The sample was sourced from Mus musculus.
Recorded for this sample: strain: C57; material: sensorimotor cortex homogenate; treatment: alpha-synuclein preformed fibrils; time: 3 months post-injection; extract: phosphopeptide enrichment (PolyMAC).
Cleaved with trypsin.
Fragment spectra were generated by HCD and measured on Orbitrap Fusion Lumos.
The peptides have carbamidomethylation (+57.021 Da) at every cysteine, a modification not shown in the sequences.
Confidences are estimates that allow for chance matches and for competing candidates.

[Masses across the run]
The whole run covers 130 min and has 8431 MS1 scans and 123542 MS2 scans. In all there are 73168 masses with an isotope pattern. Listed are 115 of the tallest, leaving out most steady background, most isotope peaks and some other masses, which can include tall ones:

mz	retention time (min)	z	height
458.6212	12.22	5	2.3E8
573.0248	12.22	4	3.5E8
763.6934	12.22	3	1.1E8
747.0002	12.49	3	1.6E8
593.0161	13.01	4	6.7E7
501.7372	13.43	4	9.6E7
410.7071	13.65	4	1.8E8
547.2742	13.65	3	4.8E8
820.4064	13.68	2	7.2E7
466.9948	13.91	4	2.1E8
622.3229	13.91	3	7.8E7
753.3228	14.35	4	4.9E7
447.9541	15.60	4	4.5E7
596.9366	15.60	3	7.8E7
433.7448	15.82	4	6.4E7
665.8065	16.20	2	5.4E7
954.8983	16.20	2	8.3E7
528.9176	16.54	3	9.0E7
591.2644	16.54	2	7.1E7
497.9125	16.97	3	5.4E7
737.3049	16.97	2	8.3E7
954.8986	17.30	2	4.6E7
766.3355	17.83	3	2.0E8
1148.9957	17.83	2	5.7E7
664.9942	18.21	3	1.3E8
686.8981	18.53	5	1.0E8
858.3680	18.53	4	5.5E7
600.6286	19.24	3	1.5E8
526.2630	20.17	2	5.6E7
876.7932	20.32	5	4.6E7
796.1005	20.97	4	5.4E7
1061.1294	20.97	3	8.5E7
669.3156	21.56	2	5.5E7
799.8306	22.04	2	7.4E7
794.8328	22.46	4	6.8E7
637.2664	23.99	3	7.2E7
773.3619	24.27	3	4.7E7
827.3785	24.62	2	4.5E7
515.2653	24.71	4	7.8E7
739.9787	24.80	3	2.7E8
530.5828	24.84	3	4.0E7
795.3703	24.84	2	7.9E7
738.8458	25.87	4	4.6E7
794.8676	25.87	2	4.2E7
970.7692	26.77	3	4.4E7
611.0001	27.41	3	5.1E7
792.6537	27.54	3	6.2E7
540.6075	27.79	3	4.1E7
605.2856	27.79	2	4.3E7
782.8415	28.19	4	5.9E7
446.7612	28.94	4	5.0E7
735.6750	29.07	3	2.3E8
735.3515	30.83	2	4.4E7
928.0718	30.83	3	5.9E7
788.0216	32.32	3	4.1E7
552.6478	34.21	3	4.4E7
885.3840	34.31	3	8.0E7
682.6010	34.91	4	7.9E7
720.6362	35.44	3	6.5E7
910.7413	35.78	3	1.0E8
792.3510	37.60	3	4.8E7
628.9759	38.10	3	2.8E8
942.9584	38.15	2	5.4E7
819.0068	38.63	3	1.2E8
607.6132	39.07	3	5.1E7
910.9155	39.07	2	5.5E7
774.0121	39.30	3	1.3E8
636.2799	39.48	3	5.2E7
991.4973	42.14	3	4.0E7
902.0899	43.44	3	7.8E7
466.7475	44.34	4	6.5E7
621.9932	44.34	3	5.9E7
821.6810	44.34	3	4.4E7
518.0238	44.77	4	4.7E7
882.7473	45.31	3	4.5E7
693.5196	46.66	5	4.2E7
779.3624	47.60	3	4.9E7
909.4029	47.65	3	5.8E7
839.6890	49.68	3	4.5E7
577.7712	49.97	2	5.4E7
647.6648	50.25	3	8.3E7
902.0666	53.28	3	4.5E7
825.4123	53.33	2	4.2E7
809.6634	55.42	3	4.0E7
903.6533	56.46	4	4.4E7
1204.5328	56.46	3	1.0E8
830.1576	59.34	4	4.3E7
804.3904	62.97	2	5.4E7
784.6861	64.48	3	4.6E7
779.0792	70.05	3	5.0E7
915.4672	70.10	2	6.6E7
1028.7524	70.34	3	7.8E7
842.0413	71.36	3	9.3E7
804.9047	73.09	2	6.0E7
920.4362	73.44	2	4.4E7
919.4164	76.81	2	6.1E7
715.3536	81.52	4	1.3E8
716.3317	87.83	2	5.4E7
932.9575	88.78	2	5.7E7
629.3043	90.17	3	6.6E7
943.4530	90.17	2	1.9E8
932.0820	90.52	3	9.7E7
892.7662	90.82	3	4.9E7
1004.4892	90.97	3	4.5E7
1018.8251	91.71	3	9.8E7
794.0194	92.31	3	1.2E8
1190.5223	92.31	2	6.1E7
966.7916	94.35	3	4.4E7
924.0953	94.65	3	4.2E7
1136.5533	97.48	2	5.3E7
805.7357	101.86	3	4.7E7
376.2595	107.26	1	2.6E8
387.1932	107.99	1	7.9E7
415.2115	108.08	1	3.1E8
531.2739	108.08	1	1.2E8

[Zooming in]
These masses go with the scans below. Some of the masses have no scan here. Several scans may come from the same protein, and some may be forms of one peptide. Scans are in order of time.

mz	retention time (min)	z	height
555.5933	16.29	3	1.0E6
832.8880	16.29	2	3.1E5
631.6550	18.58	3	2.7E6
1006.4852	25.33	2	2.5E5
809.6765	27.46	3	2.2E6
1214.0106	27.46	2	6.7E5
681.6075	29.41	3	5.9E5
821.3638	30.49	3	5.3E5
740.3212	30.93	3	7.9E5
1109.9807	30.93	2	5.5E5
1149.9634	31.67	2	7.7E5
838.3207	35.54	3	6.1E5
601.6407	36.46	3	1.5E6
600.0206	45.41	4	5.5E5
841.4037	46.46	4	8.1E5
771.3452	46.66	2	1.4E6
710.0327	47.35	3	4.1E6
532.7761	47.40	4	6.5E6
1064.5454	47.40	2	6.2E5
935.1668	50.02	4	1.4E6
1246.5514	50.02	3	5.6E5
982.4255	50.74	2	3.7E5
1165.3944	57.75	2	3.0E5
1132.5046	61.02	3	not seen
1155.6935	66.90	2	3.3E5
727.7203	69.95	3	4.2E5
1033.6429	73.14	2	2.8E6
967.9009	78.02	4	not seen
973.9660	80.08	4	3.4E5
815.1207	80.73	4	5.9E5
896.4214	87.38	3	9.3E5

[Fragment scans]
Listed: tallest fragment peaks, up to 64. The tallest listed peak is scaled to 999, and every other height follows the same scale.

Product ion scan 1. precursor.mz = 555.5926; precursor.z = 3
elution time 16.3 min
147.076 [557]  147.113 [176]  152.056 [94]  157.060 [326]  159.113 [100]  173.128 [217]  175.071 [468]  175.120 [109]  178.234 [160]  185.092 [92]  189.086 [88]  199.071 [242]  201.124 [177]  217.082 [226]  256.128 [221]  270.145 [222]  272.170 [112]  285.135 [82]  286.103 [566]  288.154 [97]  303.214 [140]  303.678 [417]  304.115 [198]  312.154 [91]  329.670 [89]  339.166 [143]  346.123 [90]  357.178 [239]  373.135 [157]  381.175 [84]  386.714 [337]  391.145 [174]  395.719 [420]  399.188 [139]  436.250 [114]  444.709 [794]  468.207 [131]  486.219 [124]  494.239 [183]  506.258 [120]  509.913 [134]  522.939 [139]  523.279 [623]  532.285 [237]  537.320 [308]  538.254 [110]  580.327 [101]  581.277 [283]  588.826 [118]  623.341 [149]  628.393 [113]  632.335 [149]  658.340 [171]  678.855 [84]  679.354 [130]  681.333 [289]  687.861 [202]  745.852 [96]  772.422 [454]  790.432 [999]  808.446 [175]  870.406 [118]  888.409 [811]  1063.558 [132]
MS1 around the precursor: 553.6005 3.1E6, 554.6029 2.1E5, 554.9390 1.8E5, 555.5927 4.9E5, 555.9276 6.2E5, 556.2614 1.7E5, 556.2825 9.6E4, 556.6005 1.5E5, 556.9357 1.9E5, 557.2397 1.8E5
Marked peaks: 147.113 y1, 303.214 y2, 537.320 y4, 888.409 y7, 444.709 y7^2, 494.239 y8^2, 581.277 y10^2, 681.333 y12^2, 745.852 y13^2, 175.071 b2, 304.115 b3, 391.145 b4, 303.678 y5-H3PO4^2, 790.432 y7-H3PO4, 870.406 y7-H2O, 395.719 y7-H3PO4^2, 1063.558 y10-H3PO4, 532.285 y10-H3PO4^2, 588.826 y11-H3PO4^2, 157.060 b2-H2O, 286.103 b3-H2O, 373.135 b4-H2O, 486.219 b5-H2O, 147.076 a2, 522.939 p-H3PO4^3, 173.128 SL-CO internal, 185.092 PS internal, 189.086 SE-CO internal, 199.071 SE-H2O internal, 201.124 SL internal, 217.082 SE internal, 270.145 SLS-H2O internal, 288.154 SLS internal
Best hit: SSESLSSVPSS(+79.97)PHRK
Match confidence: 0.95
From: Protein DOP1B (Dop1b, Q3UHQ6)

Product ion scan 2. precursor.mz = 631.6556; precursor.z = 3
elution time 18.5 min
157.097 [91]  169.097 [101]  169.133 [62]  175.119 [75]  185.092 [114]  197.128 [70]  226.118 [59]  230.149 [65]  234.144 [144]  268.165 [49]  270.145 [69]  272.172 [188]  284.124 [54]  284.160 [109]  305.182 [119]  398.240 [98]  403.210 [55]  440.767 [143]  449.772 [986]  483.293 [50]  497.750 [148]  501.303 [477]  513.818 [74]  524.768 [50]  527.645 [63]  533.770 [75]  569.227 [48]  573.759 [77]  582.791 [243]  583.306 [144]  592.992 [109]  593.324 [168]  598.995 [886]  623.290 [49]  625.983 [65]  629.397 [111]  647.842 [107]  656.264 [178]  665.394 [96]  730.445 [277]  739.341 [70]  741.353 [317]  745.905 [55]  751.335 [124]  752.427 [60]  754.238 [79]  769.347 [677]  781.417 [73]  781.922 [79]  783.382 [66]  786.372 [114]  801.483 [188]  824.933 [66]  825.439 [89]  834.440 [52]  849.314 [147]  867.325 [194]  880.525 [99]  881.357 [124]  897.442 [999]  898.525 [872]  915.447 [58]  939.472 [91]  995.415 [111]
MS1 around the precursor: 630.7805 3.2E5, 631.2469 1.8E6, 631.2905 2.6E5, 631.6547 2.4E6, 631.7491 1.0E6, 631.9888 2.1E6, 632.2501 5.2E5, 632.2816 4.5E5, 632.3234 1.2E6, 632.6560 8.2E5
Marked peaks: none
Best hit: no confident match

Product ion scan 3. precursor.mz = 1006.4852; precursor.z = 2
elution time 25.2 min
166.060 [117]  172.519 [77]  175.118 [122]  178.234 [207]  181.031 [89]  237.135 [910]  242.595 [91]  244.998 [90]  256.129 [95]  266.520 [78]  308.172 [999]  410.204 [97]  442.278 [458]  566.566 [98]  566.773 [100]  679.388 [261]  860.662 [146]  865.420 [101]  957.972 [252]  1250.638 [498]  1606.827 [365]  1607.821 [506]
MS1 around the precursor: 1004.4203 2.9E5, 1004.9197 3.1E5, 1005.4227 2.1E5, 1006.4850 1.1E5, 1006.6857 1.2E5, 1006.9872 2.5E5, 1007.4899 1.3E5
Marked peaks: 175.118 y1, 442.278 y4, 237.135 b2, 308.172 b3, 679.388 y7-H3PO4, 1250.638 y13-H3PO4, 1606.827 y17-H3PO4, 256.129 APS internal, 1607.821 y17-H3PO4 iso1
Best hit: VHAPSATPSTSAQPAS(+79.97)PVAR
Match confidence: 0.90
From: SH2 domain-containing protein 3C (Sh2d3c, Q9QZS8)

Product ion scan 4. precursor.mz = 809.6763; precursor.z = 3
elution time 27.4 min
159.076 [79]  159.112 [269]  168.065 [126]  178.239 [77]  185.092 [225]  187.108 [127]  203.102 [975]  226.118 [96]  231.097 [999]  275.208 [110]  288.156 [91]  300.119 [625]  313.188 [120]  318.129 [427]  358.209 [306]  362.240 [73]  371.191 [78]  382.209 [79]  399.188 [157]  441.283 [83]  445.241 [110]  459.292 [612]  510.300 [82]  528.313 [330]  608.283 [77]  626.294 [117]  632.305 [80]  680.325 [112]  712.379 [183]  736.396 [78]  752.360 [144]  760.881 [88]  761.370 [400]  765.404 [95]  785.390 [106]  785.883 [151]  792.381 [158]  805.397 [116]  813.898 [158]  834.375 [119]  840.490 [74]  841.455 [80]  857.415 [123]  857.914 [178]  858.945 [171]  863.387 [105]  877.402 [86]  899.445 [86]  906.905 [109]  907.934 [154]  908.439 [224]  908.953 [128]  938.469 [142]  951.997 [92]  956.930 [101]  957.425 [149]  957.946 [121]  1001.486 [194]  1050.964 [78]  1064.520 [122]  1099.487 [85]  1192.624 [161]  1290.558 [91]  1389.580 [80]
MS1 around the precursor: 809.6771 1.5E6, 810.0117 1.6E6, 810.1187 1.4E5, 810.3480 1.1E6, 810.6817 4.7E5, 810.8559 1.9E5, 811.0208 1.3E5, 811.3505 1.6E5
Marked peaks: 275.208 y2, 362.240 y3, 459.292 y4, 626.294 y5, 938.469 y8, 231.097 b2, 318.129 b3, 441.283 y4-H2O, 528.313 y5-H3PO4, 608.283 y5-H2O, 840.490 y8-H3PO4, 1064.520 y10-H3PO4, 834.375 y15-H3PO4^2, 956.930 y18-H3PO4^2, 300.119 b3-H2O, 399.188 b4-H2O, 203.102 a2, 159.112 SV-CO internal, 185.092 PS internal, 187.108 SV internal, 288.156 SVT internal, 313.188 PSK internal, 957.425 y18-H3PO4^2 iso1
Best hit: TESVTSGPLS(+79.97)PEGS(+79.97)PSKS(+79.97)PSKK
Match confidence: 0.85
From: Beta-adducin (Add2, Q9QYB8)

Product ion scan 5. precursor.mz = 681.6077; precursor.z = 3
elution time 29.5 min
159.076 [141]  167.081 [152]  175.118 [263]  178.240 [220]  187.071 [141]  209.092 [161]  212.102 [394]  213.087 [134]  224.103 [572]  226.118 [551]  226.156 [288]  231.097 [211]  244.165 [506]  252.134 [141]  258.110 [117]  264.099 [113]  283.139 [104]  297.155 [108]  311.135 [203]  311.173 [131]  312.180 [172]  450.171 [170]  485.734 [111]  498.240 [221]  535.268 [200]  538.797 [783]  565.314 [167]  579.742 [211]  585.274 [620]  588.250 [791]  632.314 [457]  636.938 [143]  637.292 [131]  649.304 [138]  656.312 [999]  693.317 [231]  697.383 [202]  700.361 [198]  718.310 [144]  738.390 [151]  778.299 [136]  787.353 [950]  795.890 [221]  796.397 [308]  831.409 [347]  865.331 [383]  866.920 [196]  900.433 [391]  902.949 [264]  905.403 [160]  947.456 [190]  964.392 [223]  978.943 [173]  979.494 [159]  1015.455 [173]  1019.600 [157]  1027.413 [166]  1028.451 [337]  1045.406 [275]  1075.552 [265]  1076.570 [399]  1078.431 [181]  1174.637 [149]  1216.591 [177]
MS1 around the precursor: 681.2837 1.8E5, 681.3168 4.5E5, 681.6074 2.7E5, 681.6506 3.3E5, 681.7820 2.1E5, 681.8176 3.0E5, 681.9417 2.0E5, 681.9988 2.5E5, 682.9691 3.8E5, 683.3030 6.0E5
Marked peaks: 175.118 y1, 312.180 y2, 498.240 y4, 585.274 y5, 656.312 y6, 787.353 y7, 900.433 y8, 1216.591 y11, 224.103 b3-H3PO4, 311.135 b4-H3PO4, 1045.406 b11-H3PO4
Best hit: S(+79.97)GPSGNSCTSQLMASGEHR
Match confidence: 0.35
Could also be: SGPS(+79.97)GNSCTSQLMASGEHR 0.30; SGPSGNS(+79.97)CTSQLMASGEHR 0.20; SGPSGNSCTS(+79.97)QLMASGEHR 0.05
The peaks do not settle the modification site.
From: Phosphatidylinositol 4-phosphate 5-kinase type-1 alpha (Pip5k1a, P70182)

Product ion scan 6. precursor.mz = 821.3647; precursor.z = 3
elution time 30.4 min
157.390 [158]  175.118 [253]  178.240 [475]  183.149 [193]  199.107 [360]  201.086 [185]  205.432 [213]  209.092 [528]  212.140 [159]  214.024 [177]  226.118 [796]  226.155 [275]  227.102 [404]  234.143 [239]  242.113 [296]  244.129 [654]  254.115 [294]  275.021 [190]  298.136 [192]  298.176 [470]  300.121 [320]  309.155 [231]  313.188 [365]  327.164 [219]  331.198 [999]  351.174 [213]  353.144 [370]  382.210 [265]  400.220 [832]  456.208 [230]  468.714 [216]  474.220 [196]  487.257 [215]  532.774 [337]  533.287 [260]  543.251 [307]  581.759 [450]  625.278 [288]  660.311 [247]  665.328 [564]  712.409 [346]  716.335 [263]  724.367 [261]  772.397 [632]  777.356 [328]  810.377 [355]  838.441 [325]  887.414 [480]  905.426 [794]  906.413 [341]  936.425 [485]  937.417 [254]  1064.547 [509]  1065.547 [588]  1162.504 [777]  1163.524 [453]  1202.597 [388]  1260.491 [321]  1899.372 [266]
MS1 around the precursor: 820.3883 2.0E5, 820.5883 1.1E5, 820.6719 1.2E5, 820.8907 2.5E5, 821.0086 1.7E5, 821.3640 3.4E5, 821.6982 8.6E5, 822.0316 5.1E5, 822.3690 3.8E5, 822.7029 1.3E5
Marked peaks: 234.143 y2, 331.198 y3, 810.377 y7, 1260.491 y11, 244.129 b2, 474.220 b4, 905.426 b9, 1202.597 b12, 313.188 y3-H2O, 400.220 y4-H3PO4, 936.425 y9-H3PO4, 468.714 y9-H3PO4^2, 581.759 y11-H3PO4^2, 625.278 y12-H3PO4^2, 226.118 b2-H2O, 227.102 b2-NH3, 327.164 b3-H2O, 456.208 b4-H2O, 887.414 b9-H2O, 242.113 SGP internal, 298.176 PLS internal
Best hit: DKTESVTSGPLSPEGS(+79.97)PSKS(+79.97)PSK
Match confidence: 0.95
From: Beta-adducin (Add2, Q9QYB8)

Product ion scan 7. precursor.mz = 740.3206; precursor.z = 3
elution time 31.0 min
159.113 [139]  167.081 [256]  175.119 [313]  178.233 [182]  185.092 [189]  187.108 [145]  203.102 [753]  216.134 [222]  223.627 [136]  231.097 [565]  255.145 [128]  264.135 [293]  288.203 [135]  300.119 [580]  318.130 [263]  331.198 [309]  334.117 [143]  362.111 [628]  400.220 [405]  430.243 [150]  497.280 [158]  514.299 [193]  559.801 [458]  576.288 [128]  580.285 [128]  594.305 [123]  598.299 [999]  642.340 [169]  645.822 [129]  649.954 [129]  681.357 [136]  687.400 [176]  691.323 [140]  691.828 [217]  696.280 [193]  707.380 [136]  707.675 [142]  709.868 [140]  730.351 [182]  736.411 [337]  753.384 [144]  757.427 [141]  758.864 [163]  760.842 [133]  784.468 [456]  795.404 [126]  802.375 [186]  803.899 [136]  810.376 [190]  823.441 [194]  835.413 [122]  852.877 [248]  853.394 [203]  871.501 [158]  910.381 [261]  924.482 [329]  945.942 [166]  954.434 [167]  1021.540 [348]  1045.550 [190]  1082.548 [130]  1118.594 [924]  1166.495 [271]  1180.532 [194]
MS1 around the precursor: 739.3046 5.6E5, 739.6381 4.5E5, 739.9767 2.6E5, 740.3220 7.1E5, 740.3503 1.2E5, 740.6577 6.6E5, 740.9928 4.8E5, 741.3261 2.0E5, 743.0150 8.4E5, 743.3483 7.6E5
Marked peaks: 331.198 y3, 810.376 y7, 954.434 y9, 1180.532 y11, 231.097 b2, 318.130 b3, 216.134 y2-H2O, 400.220 y4-H3PO4, 1082.548 y11-H3PO4, 730.351 y14-H3PO4^2, 758.864 y15-H3PO4^2, 802.375 y16-H3PO4^2, 945.942 y19-H3PO4^2, 300.119 b3-H2O, 852.877 b17-NH3^2, 203.102 a2
Best hit: TESVTSGPLS(+79.97)PEGSPSKS(+79.97)PSK
Match confidence: 0.85
Could also be: TESVTSGPLS(+79.97)PEGSPSKSPS(+79.97)K 0.10
The peaks do not settle the modification site.
From: Beta-adducin (Add2, Q9QYB8)

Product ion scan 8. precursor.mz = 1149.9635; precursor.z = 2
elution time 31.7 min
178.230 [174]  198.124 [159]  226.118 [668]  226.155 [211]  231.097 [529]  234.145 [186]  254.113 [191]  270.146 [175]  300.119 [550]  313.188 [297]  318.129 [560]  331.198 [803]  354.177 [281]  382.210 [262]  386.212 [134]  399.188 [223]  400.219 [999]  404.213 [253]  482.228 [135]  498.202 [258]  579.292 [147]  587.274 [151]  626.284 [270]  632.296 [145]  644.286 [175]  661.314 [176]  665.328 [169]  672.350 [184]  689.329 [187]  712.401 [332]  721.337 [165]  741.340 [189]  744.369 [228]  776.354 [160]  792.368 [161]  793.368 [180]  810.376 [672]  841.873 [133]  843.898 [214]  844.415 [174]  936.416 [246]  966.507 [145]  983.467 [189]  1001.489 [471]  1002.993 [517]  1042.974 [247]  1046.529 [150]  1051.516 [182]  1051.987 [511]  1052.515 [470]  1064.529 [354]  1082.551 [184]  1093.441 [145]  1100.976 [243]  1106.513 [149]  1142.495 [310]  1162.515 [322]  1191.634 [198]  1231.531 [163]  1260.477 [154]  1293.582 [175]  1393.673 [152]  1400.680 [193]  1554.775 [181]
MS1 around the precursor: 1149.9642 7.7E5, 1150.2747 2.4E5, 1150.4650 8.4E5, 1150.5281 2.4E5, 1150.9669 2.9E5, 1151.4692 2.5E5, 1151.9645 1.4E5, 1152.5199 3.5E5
Relative to scan 7, the neutral mass is about 79.97 Da heavier. The peaks in common include scan 7's b2, b3, y3 and y7. Shifted by that mass: scan 7's y11 to 1260.477.
Marked peaks: 234.145 y2, 331.198 y3, 498.202 y4, 626.284 y5, 810.376 y7, 1260.477 y11, 231.097 b2, 318.129 b3, 313.188 y3-H2O, 400.219 y4-H3PO4, 712.401 y7-H3PO4, 792.368 y7-H2O, 936.416 y9-H3PO4, 1162.515 y11-H3PO4, 300.119 b3-H2O, 399.188 b4-H2O, 587.274 b6-H2O, 644.286 b7-H2O, 741.340 b8-H2O, 1100.976 p-H3PO4^2
Best hit: TESVTSGPLS(+79.97)PEGS(+79.97)PSKS(+79.97)PSK
Match confidence: 0.75
Could also be: TESVTS(+79.97)GPLSPEGS(+79.97)PSKS(+79.97)PSK 0.05; TESVT(+79.97)SGPLSPEGS(+79.97)PSKS(+79.97)PSK 0.05
The peaks do not settle the modification site.
From: Beta-adducin (Add2, Q9QYB8)

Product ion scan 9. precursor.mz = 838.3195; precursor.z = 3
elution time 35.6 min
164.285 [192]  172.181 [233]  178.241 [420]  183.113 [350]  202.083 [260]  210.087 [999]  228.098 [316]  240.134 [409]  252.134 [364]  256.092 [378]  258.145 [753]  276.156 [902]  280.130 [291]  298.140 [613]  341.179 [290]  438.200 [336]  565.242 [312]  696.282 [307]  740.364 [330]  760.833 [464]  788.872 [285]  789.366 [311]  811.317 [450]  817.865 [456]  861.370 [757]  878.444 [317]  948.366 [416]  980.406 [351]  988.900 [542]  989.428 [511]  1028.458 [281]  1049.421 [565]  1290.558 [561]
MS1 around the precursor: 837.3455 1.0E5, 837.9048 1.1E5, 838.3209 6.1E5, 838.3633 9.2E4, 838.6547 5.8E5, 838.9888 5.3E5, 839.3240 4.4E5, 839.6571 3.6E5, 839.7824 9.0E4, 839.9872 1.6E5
Marked peaks: 276.156 y2, 565.242 y5, 696.282 y6, 811.317 y7, 948.366 y8, 1049.421 y9, 1290.558 y11, 760.833 y13^2, 817.865 y14^2, 861.370 y15^2, 258.145 y2-H2O, 988.900 y18-H3PO4^2, 228.098 b3-H3PO4, 341.179 b4-H3PO4, 202.083 SN internal
Best hit: AS(+79.97)SIDS(+79.97)ASNTELQTHDMSSDEK
Match confidence: 0.55
Could also be: ASS(+79.97)IDS(+79.97)ASNTELQTHDMSSDEK 0.40
The peaks do not settle the modification site.
From: Lipopolysaccharide-responsive and beige-like anchor protein (Lrba, Q9ESE1)

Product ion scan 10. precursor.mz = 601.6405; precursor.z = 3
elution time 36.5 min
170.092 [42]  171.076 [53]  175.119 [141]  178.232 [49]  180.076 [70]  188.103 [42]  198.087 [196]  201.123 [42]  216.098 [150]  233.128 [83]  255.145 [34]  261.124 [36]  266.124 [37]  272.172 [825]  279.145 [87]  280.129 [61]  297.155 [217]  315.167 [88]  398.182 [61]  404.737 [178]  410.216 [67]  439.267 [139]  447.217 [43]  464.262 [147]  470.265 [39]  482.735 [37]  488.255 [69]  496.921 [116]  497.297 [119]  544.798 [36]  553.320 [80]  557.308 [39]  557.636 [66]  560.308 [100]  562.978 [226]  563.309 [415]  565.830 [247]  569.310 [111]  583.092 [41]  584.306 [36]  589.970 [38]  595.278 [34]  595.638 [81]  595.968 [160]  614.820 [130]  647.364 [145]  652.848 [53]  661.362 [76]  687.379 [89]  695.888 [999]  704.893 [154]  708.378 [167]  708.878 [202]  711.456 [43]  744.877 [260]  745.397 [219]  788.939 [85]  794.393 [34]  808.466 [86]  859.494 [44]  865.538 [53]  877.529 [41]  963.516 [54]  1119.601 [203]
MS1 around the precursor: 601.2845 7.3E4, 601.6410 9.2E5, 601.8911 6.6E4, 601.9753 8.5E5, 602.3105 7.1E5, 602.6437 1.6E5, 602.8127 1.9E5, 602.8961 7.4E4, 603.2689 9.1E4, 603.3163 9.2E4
Marked peaks: 175.119 y1, 272.172 y2, 595.278 y4, 963.516 y8, 614.820 y10^2, 744.877 y12^2, 496.921 y12^3, 216.098 b2, 315.167 b3, 255.145 y2-NH3, 497.297 y4-H3PO4, 865.538 y8-H3PO4, 565.830 y10-H3PO4^2, 647.364 y11-H3PO4^2, 695.888 y12-H3PO4^2, 788.939 y14-H3PO4^2, 198.087 b2-H2O, 297.155 b3-H2O, 447.217 b8-H2O^2, 482.735 b9-H2O^2, 188.103 a2, 595.638 p-H2O^3, 595.968 p-NH3^3, 233.128 PY-CO internal, 261.124 PY internal, 266.124 HQ internal, 398.182 PYH internal
Best hit: QSVPYHQAALLRS(+79.97)PR
Match confidence: 0.99
From: Junctophilin-4 (Jph4, Q80WT0)

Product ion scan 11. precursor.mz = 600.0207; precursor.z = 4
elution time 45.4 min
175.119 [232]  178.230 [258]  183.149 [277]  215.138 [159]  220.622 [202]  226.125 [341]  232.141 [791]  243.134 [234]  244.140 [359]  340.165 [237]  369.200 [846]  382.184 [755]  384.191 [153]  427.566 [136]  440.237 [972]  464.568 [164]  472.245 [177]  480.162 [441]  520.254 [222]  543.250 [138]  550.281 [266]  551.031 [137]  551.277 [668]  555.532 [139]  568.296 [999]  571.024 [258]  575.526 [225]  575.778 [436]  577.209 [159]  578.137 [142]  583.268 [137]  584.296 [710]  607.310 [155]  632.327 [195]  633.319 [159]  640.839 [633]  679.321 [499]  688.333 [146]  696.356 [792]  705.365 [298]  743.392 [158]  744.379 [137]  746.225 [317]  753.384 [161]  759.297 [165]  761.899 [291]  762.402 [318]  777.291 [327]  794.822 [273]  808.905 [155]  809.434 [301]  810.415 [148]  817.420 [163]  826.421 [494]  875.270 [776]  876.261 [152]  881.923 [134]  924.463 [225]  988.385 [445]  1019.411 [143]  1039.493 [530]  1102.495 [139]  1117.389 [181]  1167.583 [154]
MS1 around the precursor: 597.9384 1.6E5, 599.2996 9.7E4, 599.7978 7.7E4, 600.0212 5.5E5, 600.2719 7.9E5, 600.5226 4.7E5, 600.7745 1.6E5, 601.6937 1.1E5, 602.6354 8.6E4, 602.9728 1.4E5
Marked peaks: 175.119 y1, 232.141 y2, 369.200 y3, 440.237 y4, 220.622 y4^2, 568.296 y5, 696.356 y6, 809.434 y7, 924.463 y8, 1039.493 y9, 520.254 y9^2, 1167.583 y10, 584.296 y10^2, 640.839 y11^2, 427.566 y11^3, 705.365 y12^2, 761.899 y13^2, 826.421 y14^2, 551.277 y14^3, 607.310 y16^3, 244.140 b2, 578.137 b4, 746.225 b6, 875.270 b7, 1117.389 b9, 794.822 b13^2, 679.321 y6-NH3, 340.165 y6-NH3^2, 575.778 y10-NH3^2, 632.327 y11-NH3^2, 753.384 y13-NH3^2, 817.420 y14-H2O^2, 226.125 b2-H2O, 480.162 b4-H3PO4, 577.209 b5-H3PO4, 777.291 b7-H3PO4, 1019.411 b9-H3PO4, 575.526 p-H3PO4^4, 215.138 EL-CO internal, 243.134 EL internal, 762.402 y13^2 iso1
Best hit: RSS(+79.97)S(+79.97)PAELELKDDLQQAHGR
Match confidence: 0.65
Could also be: RS(+79.97)SS(+79.97)PAELELKDDLQQAHGR 0.20; RS(+79.97)S(+79.97)SPAELELKDDLQQAHGR 0.15
The peaks do not settle the modification site.
From: Ral GTPase-activating protein subunit alpha-2 (Ralgapa2, A3KGS3)

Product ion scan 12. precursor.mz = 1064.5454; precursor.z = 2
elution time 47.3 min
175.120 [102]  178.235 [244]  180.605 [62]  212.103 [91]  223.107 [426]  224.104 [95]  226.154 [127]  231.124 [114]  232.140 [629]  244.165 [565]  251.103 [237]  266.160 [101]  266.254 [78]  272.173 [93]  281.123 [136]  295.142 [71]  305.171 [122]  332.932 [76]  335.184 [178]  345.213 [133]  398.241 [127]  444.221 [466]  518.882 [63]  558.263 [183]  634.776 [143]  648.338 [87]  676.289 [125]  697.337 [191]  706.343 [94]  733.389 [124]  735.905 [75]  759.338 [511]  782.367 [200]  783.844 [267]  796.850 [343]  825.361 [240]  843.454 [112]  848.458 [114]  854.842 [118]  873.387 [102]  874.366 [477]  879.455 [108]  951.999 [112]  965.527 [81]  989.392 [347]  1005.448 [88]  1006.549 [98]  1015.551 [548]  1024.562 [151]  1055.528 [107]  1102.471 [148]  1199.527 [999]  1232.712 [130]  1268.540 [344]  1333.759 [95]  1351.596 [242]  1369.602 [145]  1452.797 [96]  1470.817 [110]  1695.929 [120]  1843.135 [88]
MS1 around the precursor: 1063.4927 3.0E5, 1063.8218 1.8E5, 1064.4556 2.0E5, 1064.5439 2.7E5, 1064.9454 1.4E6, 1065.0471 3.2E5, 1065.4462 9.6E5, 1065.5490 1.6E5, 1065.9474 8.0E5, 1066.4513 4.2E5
Marked peaks: 244.165 y2, 345.213 y3, 1232.712 y12, 1333.759 y13, 1470.817 y14, 735.905 y14^2, 1695.929 y16, 848.458 y16^2, 266.160 b2, 706.343 b12^2, 226.154 y2-H2O, 398.241 y4-H2O, 1452.797 y14-H2O, 335.184 b3-H3PO4, 697.337 b12-H2O^2, 843.454 b16-H3PO4^2, 1015.551 p-H3PO4^2, 1055.528 p-H2O^2
Best hit: KHS(+79.97)PQHTTTLSLSTLATPK
Match confidence: 0.90
From: Ephrin-B2 (Efnb2, P52800)

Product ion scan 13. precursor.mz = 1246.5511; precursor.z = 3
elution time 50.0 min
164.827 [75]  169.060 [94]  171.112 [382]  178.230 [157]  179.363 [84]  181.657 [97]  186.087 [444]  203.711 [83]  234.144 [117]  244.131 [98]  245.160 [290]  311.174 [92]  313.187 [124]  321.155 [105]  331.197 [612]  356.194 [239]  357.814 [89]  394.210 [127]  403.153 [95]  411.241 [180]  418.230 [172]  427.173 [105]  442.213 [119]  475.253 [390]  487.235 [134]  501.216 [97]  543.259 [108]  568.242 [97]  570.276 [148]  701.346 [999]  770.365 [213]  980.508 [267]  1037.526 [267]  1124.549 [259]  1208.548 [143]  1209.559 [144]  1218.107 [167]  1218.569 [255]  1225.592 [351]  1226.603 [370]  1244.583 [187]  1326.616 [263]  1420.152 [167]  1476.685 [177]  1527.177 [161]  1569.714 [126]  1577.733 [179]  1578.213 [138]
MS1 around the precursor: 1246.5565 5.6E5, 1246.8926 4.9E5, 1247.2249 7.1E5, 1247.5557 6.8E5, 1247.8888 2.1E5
Marked peaks: 234.144 y2, 331.197 y3, 418.230 y4, 475.253 y5, 701.346 y7, 171.112 b2, 356.194 b4, 487.235 b5, 313.187 y3-H2O, 770.365 y8-H3PO4, 980.508 y10-H3PO4, 1037.526 y11-H3PO4, 1124.549 y12-H3PO4, 1225.592 y13-H3PO4, 570.276 b6-H2O, 186.087 GQ internal, 244.131 KD internal, 1226.603 y13-H3PO4 iso1
Best hit: GLGQMTTNADTDGDSYKDKTESVTSGPLS(+79.97)PEGSPSK
Match confidence: 0.90
From: Beta-adducin (Add2, Q9QYB8)

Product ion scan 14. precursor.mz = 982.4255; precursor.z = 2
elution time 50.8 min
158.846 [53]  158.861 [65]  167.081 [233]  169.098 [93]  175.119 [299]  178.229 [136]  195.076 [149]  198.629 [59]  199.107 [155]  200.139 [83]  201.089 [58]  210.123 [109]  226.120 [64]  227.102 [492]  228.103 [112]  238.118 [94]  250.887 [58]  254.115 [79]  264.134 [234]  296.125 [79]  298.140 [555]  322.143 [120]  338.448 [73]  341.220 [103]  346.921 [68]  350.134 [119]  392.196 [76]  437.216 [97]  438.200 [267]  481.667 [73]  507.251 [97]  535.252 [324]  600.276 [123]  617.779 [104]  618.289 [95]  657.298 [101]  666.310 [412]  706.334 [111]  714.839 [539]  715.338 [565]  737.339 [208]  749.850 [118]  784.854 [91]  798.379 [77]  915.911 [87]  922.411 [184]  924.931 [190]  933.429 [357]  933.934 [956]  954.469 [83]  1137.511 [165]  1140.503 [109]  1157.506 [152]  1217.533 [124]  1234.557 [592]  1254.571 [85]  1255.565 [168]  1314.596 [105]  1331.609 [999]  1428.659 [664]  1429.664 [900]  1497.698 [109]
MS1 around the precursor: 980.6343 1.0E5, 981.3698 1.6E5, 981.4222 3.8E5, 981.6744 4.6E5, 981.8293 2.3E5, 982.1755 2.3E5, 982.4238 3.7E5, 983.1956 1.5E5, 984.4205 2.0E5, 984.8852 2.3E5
Marked peaks: 175.119 y1, 437.216 y3, 600.276 y4, 737.339 y5, 922.411 y7, 1137.511 y9, 1234.557 y10, 617.779 y10^2, 1331.609 y11, 666.310 y11^2, 1428.659 y12, 714.839 y12^2, 227.102 b2, 298.140 b3, 1217.533 y10-NH3, 1314.596 y11-NH3, 657.298 y11-H2O^2, 706.334 y12-NH3^2, 1497.698 y13-H3PO4, 784.854 y14-H3PO4^2, 438.200 b5-H3PO4, 535.252 b6-H3PO4, 1429.664 b14-H3PO4, 715.338 b14-H3PO4^2, 199.107 a2, 933.429 p-H3PO4^2, 201.089 EA internal
Best hit: PEAAS(+79.97)PPPSQGQHYFDR
Match confidence: 0.99
From: Beta-adducin (Add2, Q9QYB8)

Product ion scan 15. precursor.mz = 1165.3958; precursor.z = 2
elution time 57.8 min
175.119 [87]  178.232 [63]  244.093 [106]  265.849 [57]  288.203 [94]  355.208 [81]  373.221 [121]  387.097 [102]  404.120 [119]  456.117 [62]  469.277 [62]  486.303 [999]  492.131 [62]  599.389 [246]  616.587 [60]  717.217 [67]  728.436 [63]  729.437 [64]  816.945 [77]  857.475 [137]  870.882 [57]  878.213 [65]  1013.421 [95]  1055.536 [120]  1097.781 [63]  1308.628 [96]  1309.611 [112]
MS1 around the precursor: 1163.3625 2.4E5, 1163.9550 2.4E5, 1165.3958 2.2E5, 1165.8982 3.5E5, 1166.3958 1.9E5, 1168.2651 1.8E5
Marked peaks: 288.203 y2, 486.303 y4, 599.389 y5, 728.436 y6, 857.475 y7, 244.093 b2, 404.120 b3, 469.277 y4-NH3, 1055.536 y9-H3PO4, 387.097 b3-NH3, 717.217 b6-H2O, 355.208 PTR internal, 492.131 CCGN internal
Best hit: QDCCGNCS(+79.97)DS(+79.97)EEELPTRL
Match confidence: 0.90
From: G protein-coupled receptor kinase 6 (Grk6, O70293)

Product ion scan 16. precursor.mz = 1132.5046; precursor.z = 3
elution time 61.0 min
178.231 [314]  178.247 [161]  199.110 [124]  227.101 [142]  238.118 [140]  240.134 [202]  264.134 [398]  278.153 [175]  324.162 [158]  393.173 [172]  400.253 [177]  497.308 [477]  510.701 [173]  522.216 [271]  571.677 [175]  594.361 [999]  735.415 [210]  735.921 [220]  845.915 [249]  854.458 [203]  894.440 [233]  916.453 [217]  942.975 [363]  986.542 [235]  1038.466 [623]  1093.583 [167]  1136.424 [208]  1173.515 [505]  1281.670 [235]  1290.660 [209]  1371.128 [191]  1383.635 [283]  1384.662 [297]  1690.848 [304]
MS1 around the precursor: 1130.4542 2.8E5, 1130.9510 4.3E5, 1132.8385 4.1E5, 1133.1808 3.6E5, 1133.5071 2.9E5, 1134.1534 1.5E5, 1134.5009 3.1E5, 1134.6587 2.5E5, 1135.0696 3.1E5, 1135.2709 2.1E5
Marked peaks: 1383.635 y15, 845.915 y18^2, 894.440 y19^2, 942.975 y20^2, 1136.424 b10
Best hit: RTSLDS(+79.97)GHSDPPT(+79.97)PPPPLPLPGDEGGSPASGSR
Match confidence: 0.20
Could also be: RTS(+79.97)LDSGHSDPPT(+79.97)PPPPLPLPGDEGGSPASGSR 0.15; RTSLDSGHS(+79.97)DPPT(+79.97)PPPPLPLPGDEGGSPASGSR 0.15; RT(+79.97)SLDSGHSDPPT(+79.97)PPPPLPLPGDEGGSPASGSR 0.10
The peaks do not settle the modification site.
From: Junctophilin-4 (Jph4, Q80WT0), if the peptide is right

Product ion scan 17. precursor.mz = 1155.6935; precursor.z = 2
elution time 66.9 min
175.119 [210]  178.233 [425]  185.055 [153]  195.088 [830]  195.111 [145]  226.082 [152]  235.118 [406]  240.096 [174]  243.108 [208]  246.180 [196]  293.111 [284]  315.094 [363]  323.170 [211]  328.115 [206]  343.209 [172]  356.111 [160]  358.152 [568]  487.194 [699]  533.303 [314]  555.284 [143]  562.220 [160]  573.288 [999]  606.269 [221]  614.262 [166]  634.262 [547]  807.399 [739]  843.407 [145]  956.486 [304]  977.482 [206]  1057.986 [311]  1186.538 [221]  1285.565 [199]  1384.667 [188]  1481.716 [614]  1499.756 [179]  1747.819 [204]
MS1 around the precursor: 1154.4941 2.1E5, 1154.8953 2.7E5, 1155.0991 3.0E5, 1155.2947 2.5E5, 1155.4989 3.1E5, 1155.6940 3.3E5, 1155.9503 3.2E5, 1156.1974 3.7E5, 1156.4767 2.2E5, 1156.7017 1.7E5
Marked peaks: none
Best hit: not identified

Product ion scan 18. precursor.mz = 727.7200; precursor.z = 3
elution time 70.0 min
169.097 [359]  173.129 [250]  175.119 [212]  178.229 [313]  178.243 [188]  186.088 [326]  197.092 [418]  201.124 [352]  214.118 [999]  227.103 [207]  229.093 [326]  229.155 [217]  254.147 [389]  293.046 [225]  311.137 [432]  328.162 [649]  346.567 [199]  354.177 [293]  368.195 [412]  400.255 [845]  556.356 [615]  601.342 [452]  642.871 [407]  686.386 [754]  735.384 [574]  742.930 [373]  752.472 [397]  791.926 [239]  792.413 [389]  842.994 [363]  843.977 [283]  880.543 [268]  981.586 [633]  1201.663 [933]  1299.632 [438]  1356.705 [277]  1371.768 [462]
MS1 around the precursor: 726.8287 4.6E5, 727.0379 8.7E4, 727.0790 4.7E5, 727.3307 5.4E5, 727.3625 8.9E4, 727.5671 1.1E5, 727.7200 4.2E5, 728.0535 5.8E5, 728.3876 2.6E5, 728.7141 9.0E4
Marked peaks: 400.255 y4, 556.356 y5, 1299.632 y11, 735.384 y13^2, 791.926 y14^2, 214.118 b2, 328.162 b3, 229.155 y2-NH3, 752.472 y7-H3PO4, 880.543 y8-H3PO4, 981.586 y9-H3PO4, 1201.663 y11-H3PO4, 601.342 y11-H3PO4^2, 1371.768 y13-H3PO4, 686.386 y13-H3PO4^2, 742.930 y14-H3PO4^2, 842.994 y16-H3PO4^2, 197.092 b2-NH3, 311.137 b3-NH3, 173.129 SL-CO internal, 186.088 NA internal, 201.124 SL internal, 229.093 NN internal, 254.147 PGV internal
Best hit: VNNASLIGLGYTQT(+79.97)LRPGVK
Match confidence: 0.95
From: Non-selective voltage-gated ion channel VDAC3 (Vdac3, Q60931)

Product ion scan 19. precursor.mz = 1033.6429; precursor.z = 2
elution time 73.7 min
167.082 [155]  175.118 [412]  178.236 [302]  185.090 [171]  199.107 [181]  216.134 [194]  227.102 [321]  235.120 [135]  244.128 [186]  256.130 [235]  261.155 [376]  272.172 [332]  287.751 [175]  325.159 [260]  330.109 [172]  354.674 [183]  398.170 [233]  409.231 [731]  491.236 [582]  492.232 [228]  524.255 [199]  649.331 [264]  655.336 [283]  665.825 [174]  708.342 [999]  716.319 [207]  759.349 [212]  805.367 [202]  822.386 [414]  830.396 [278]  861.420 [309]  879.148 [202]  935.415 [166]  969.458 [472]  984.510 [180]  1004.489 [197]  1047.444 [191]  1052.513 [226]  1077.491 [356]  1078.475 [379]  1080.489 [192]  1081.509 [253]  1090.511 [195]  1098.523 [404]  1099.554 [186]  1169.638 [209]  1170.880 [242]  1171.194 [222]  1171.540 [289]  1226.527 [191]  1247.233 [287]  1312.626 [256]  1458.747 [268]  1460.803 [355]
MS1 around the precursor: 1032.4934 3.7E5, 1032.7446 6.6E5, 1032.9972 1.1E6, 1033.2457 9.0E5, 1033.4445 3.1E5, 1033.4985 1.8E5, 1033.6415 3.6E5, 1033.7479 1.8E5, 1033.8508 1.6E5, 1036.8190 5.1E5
Marked peaks: none
Best hit: no confident match

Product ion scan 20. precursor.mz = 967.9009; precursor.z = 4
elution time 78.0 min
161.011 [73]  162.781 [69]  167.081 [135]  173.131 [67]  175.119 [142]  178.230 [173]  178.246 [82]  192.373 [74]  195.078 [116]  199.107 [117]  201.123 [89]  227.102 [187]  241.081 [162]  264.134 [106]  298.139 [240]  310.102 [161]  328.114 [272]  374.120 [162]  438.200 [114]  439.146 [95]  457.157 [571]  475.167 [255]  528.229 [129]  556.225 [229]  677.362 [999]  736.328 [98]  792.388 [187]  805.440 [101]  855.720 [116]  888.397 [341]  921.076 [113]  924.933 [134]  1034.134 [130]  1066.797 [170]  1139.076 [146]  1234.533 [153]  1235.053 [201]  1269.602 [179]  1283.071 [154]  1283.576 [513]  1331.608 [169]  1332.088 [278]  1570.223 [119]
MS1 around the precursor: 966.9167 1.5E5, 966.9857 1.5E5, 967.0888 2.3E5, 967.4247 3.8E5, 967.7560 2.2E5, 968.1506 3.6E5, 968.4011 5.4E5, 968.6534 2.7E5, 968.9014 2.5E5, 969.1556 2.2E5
Marked peaks: 175.119 y1, 677.362 y5, 792.388 y6, 374.120 b3, 475.167 b4, 1283.071 y21-H3PO4^2, 1331.608 y22-H3PO4^2, 241.081 b2-H2O, 457.157 b4-H2O, 556.225 b5-H2O, 199.107 PE-CO internal, 201.123 TV internal, 227.102 PE internal, 298.139 PEA internal, 328.114 DDP internal
Best hit: (+42.01)-SEDTVPEAAS(+79.97)PPPSQGQHYFDRFS(+79.97)EDDPEYLR
Match confidence: 0.50
Could also be: (+42.01)-SEDTVPEAAS(+79.97)PPPS(+79.97)QGQHYFDRFSEDDPEYLR 0.40
The peaks do not settle the modification site.
From: Beta-adducin (Add2, Q9QYB8)

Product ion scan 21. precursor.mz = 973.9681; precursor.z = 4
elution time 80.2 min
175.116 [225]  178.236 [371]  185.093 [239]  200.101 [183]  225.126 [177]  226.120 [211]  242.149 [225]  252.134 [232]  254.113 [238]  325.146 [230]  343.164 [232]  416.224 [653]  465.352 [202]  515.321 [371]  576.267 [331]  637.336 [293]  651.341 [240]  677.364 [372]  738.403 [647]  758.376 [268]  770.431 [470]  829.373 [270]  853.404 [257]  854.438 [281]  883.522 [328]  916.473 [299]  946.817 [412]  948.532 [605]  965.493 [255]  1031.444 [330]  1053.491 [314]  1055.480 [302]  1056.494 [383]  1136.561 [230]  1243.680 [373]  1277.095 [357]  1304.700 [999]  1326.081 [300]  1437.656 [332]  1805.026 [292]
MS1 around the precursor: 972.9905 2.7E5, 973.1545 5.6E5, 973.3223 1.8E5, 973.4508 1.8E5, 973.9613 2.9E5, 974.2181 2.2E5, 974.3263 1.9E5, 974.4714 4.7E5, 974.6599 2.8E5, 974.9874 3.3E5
Marked peaks: 175.116 y1, 416.224 y4, 515.321 b5, 770.431 b8, 883.522 b9, 1243.680 b13, 200.101 y4-NH3^2, 829.373 y9-H3PO4, 1031.444 y11-H3PO4, 1437.656 y15-H3PO4
Best hit: KSSVLPSALTTSAPSSAVSVVSSVDPTHASDTGGES(+79.97)PGSR
Match confidence: 0.55
Could also be: KSSVLPSALTTSAPSSAVSVVSSVDPTHASDT(+79.97)GGESPGSR 0.05
The peaks do not settle the modification site.
From: Lipopolysaccharide-responsive and beige-like anchor protein (Lrba, Q9ESE1), if the peptide is right

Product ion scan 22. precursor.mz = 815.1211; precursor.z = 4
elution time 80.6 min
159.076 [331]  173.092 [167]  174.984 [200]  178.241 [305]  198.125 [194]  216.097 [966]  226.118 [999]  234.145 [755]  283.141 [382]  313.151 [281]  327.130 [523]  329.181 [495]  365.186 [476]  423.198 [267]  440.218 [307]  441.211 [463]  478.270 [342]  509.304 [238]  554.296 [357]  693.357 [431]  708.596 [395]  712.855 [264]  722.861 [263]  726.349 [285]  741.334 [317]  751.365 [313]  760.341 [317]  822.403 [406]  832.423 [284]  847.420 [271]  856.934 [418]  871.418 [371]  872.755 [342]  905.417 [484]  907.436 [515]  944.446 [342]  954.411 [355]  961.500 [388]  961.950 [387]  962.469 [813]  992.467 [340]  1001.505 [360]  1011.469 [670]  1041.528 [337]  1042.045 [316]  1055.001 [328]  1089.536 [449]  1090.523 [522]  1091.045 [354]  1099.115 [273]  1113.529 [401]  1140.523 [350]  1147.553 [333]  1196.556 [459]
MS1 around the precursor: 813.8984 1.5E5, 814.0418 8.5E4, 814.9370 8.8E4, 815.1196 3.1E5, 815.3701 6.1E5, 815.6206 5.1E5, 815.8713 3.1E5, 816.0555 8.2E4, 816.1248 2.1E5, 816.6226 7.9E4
Marked peaks: 234.145 y2, 365.186 y3, 478.270 y4, 693.357 y6, 822.403 y7, 159.076 b2, 216.097 b3, 313.151 b4, 441.211 b5, 992.467 y9-H3PO4, 1089.536 y10-H3PO4, 954.411 y16-H3PO4^2, 423.198 b5-H2O, 226.118 AGP internal, 283.141 GPQ internal, 329.181 SQL internal, 554.296 PQSQL internal
Best hit: SAGPQSQLLASVIAEKS(+79.97)RS(+79.97)PS(+79.97)TESQLMSK
Match confidence: 0.50
Could also be: SAGPQSQLLAS(+79.97)VIAEKSRS(+79.97)PS(+79.97)TESQLMSK 0.15; SAGPQS(+79.97)QLLASVIAEKSRS(+79.97)PS(+79.97)TESQLMSK 0.10; SAGPQSQLLASVIAEKS(+79.97)RS(+79.97)PST(+79.97)ESQLMSK 0.05
The peaks do not settle the modification site.
From: Beta-adducin (Add2, Q9QYB8), if the peptide is right

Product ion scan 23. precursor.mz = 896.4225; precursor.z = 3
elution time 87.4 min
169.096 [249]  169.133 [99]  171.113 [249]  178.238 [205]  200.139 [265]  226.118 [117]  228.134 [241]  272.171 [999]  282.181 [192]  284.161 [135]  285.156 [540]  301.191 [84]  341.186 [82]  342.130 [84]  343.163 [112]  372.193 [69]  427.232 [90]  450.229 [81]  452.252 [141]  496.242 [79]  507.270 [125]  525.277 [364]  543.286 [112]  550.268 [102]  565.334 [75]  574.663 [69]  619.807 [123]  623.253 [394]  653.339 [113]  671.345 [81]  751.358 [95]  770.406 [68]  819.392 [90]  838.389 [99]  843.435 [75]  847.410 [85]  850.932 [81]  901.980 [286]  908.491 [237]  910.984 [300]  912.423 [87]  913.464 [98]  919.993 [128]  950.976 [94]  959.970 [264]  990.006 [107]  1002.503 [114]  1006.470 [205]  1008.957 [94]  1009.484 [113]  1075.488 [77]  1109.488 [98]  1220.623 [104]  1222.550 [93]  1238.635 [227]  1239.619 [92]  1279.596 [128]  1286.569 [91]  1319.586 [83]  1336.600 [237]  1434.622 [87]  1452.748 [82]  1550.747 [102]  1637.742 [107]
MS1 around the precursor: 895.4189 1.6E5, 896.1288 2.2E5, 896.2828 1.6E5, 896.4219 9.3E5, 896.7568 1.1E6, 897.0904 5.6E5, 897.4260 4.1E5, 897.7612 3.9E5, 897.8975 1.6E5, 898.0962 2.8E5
Marked peaks: 272.171 y2, 623.253 y5, 751.358 y6, 838.389 y7, 1006.470 y9, 1008.957 y19^2, 171.113 b2, 285.156 b3, 671.345 b7, 525.277 y5-H3PO4, 908.491 y9-H3PO4, 1075.488 y10-H3PO4, 1222.550 y11-H3PO4, 1279.596 y12-H3PO4, 1336.600 y13-H3PO4, 1550.747 y15-H3PO4, 819.392 y16-H3PO4^2, 959.970 y19-H3PO4^2, 496.242 b5-NH3, 169.096 PA internal, 200.139 LN-CO internal, 228.134 LN internal, 282.181 PAL internal, 343.163 NLD internal
Best hit: GLNLDGTPALSTLGGFS(+79.97)PASKPSS(+79.97)PR
Match confidence: 0.95
From: Cyclin-L1 (Ccnl1, Q52KE7)

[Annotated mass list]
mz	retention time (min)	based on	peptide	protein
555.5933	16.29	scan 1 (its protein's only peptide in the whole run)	SSESLSSVPSS(+79.97)PHRK	Dop1b (rests on one peptide)
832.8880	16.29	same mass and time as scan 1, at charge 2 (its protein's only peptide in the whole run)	SSESLSSVPSS(+79.97)PHRK	Dop1b (rests on one peptide)
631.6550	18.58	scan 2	unknown	-
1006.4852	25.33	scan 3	VHAPSATPSTSAQPAS(+79.97)PVAR	Sh2d3c
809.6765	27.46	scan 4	TESVTSGPLS(+79.97)PEGS(+79.97)PSKS(+79.97)PSKK	Add2
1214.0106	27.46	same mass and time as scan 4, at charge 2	TESVTSGPLS(+79.97)PEGS(+79.97)PSKS(+79.97)PSKK	Add2
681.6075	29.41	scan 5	S(+79.97)GPSGNSCTSQLMASGEHR (site uncertain)	Pip5k1a
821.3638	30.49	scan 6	DKTESVTSGPLSPEGS(+79.97)PSKS(+79.97)PSK	Add2
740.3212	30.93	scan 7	TESVTSGPLS(+79.97)PEGSPSKS(+79.97)PSK (site uncertain)	Add2
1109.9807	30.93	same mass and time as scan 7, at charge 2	TESVTSGPLS(+79.97)PEGSPSKS(+79.97)PSK (site uncertain)	Add2
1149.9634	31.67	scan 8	TESVTSGPLS(+79.97)PEGS(+79.97)PSKS(+79.97)PSK (site uncertain)	Add2
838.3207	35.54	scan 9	AS(+79.97)SIDS(+79.97)ASNTELQTHDMSSDEK (site uncertain)	Lrba
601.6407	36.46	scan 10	QSVPYHQAALLRS(+79.97)PR	Jph4
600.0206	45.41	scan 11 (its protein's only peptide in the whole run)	RSS(+79.97)S(+79.97)PAELELKDDLQQAHGR (site uncertain)	Ralgapa2 (rests on one peptide)
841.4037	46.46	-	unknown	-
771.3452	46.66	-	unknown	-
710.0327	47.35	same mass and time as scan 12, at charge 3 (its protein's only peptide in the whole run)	KHS(+79.97)PQHTTTLSLSTLATPK	Efnb2 (rests on one peptide)
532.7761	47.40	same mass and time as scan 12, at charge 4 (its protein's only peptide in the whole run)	KHS(+79.97)PQHTTTLSLSTLATPK	Efnb2 (rests on one peptide)
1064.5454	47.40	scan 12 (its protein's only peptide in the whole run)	KHS(+79.97)PQHTTTLSLSTLATPK	Efnb2 (rests on one peptide)
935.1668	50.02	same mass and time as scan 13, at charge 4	GLGQMTTNADTDGDSYKDKTESVTSGPLS(+79.97)PEGSPSK	Add2
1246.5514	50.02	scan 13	GLGQMTTNADTDGDSYKDKTESVTSGPLS(+79.97)PEGSPSK	Add2
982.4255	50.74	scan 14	PEAAS(+79.97)PPPSQGQHYFDR	Add2
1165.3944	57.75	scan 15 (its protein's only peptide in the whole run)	QDCCGNCS(+79.97)DS(+79.97)EEELPTRL	Grk6 (rests on one peptide)
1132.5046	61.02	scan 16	RTSLDS(+79.97)GHSDPPT(+79.97)PPPPLPLPGDEGGSPASGSR (only a guess)	Jph4, if the peptide is right
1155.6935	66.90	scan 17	unknown	-
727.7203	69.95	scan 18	VNNASLIGLGYTQT(+79.97)LRPGVK	Vdac3
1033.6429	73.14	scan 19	unknown	-
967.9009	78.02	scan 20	(+42.01)-SEDTVPEAAS(+79.97)PPPSQGQHYFDRFS(+79.97)EDDPEYLR (site uncertain)	Add2
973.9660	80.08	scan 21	KSSVLPSALTTSAPSSAVSVVSSVDPTHASDTGGES(+79.97)PGSR (uncertain)	Lrba, if the peptide is right
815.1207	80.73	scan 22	SAGPQSQLLASVIAEKS(+79.97)RS(+79.97)PS(+79.97)TESQLMSK (uncertain)	Add2, if the peptide is right
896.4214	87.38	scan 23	GLNLDGTPALSTLGGFS(+79.97)PASKPSS(+79.97)PR	Ccnl1

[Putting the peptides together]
- Scans 4, 6, 7, 8, 13, 14 and 20: 6 peptides of Beta-adducin (Add2, Q9QYB8). These scans cover residues 2-33 and 664-704 of its 725 residues. Scan 22 may belong here too.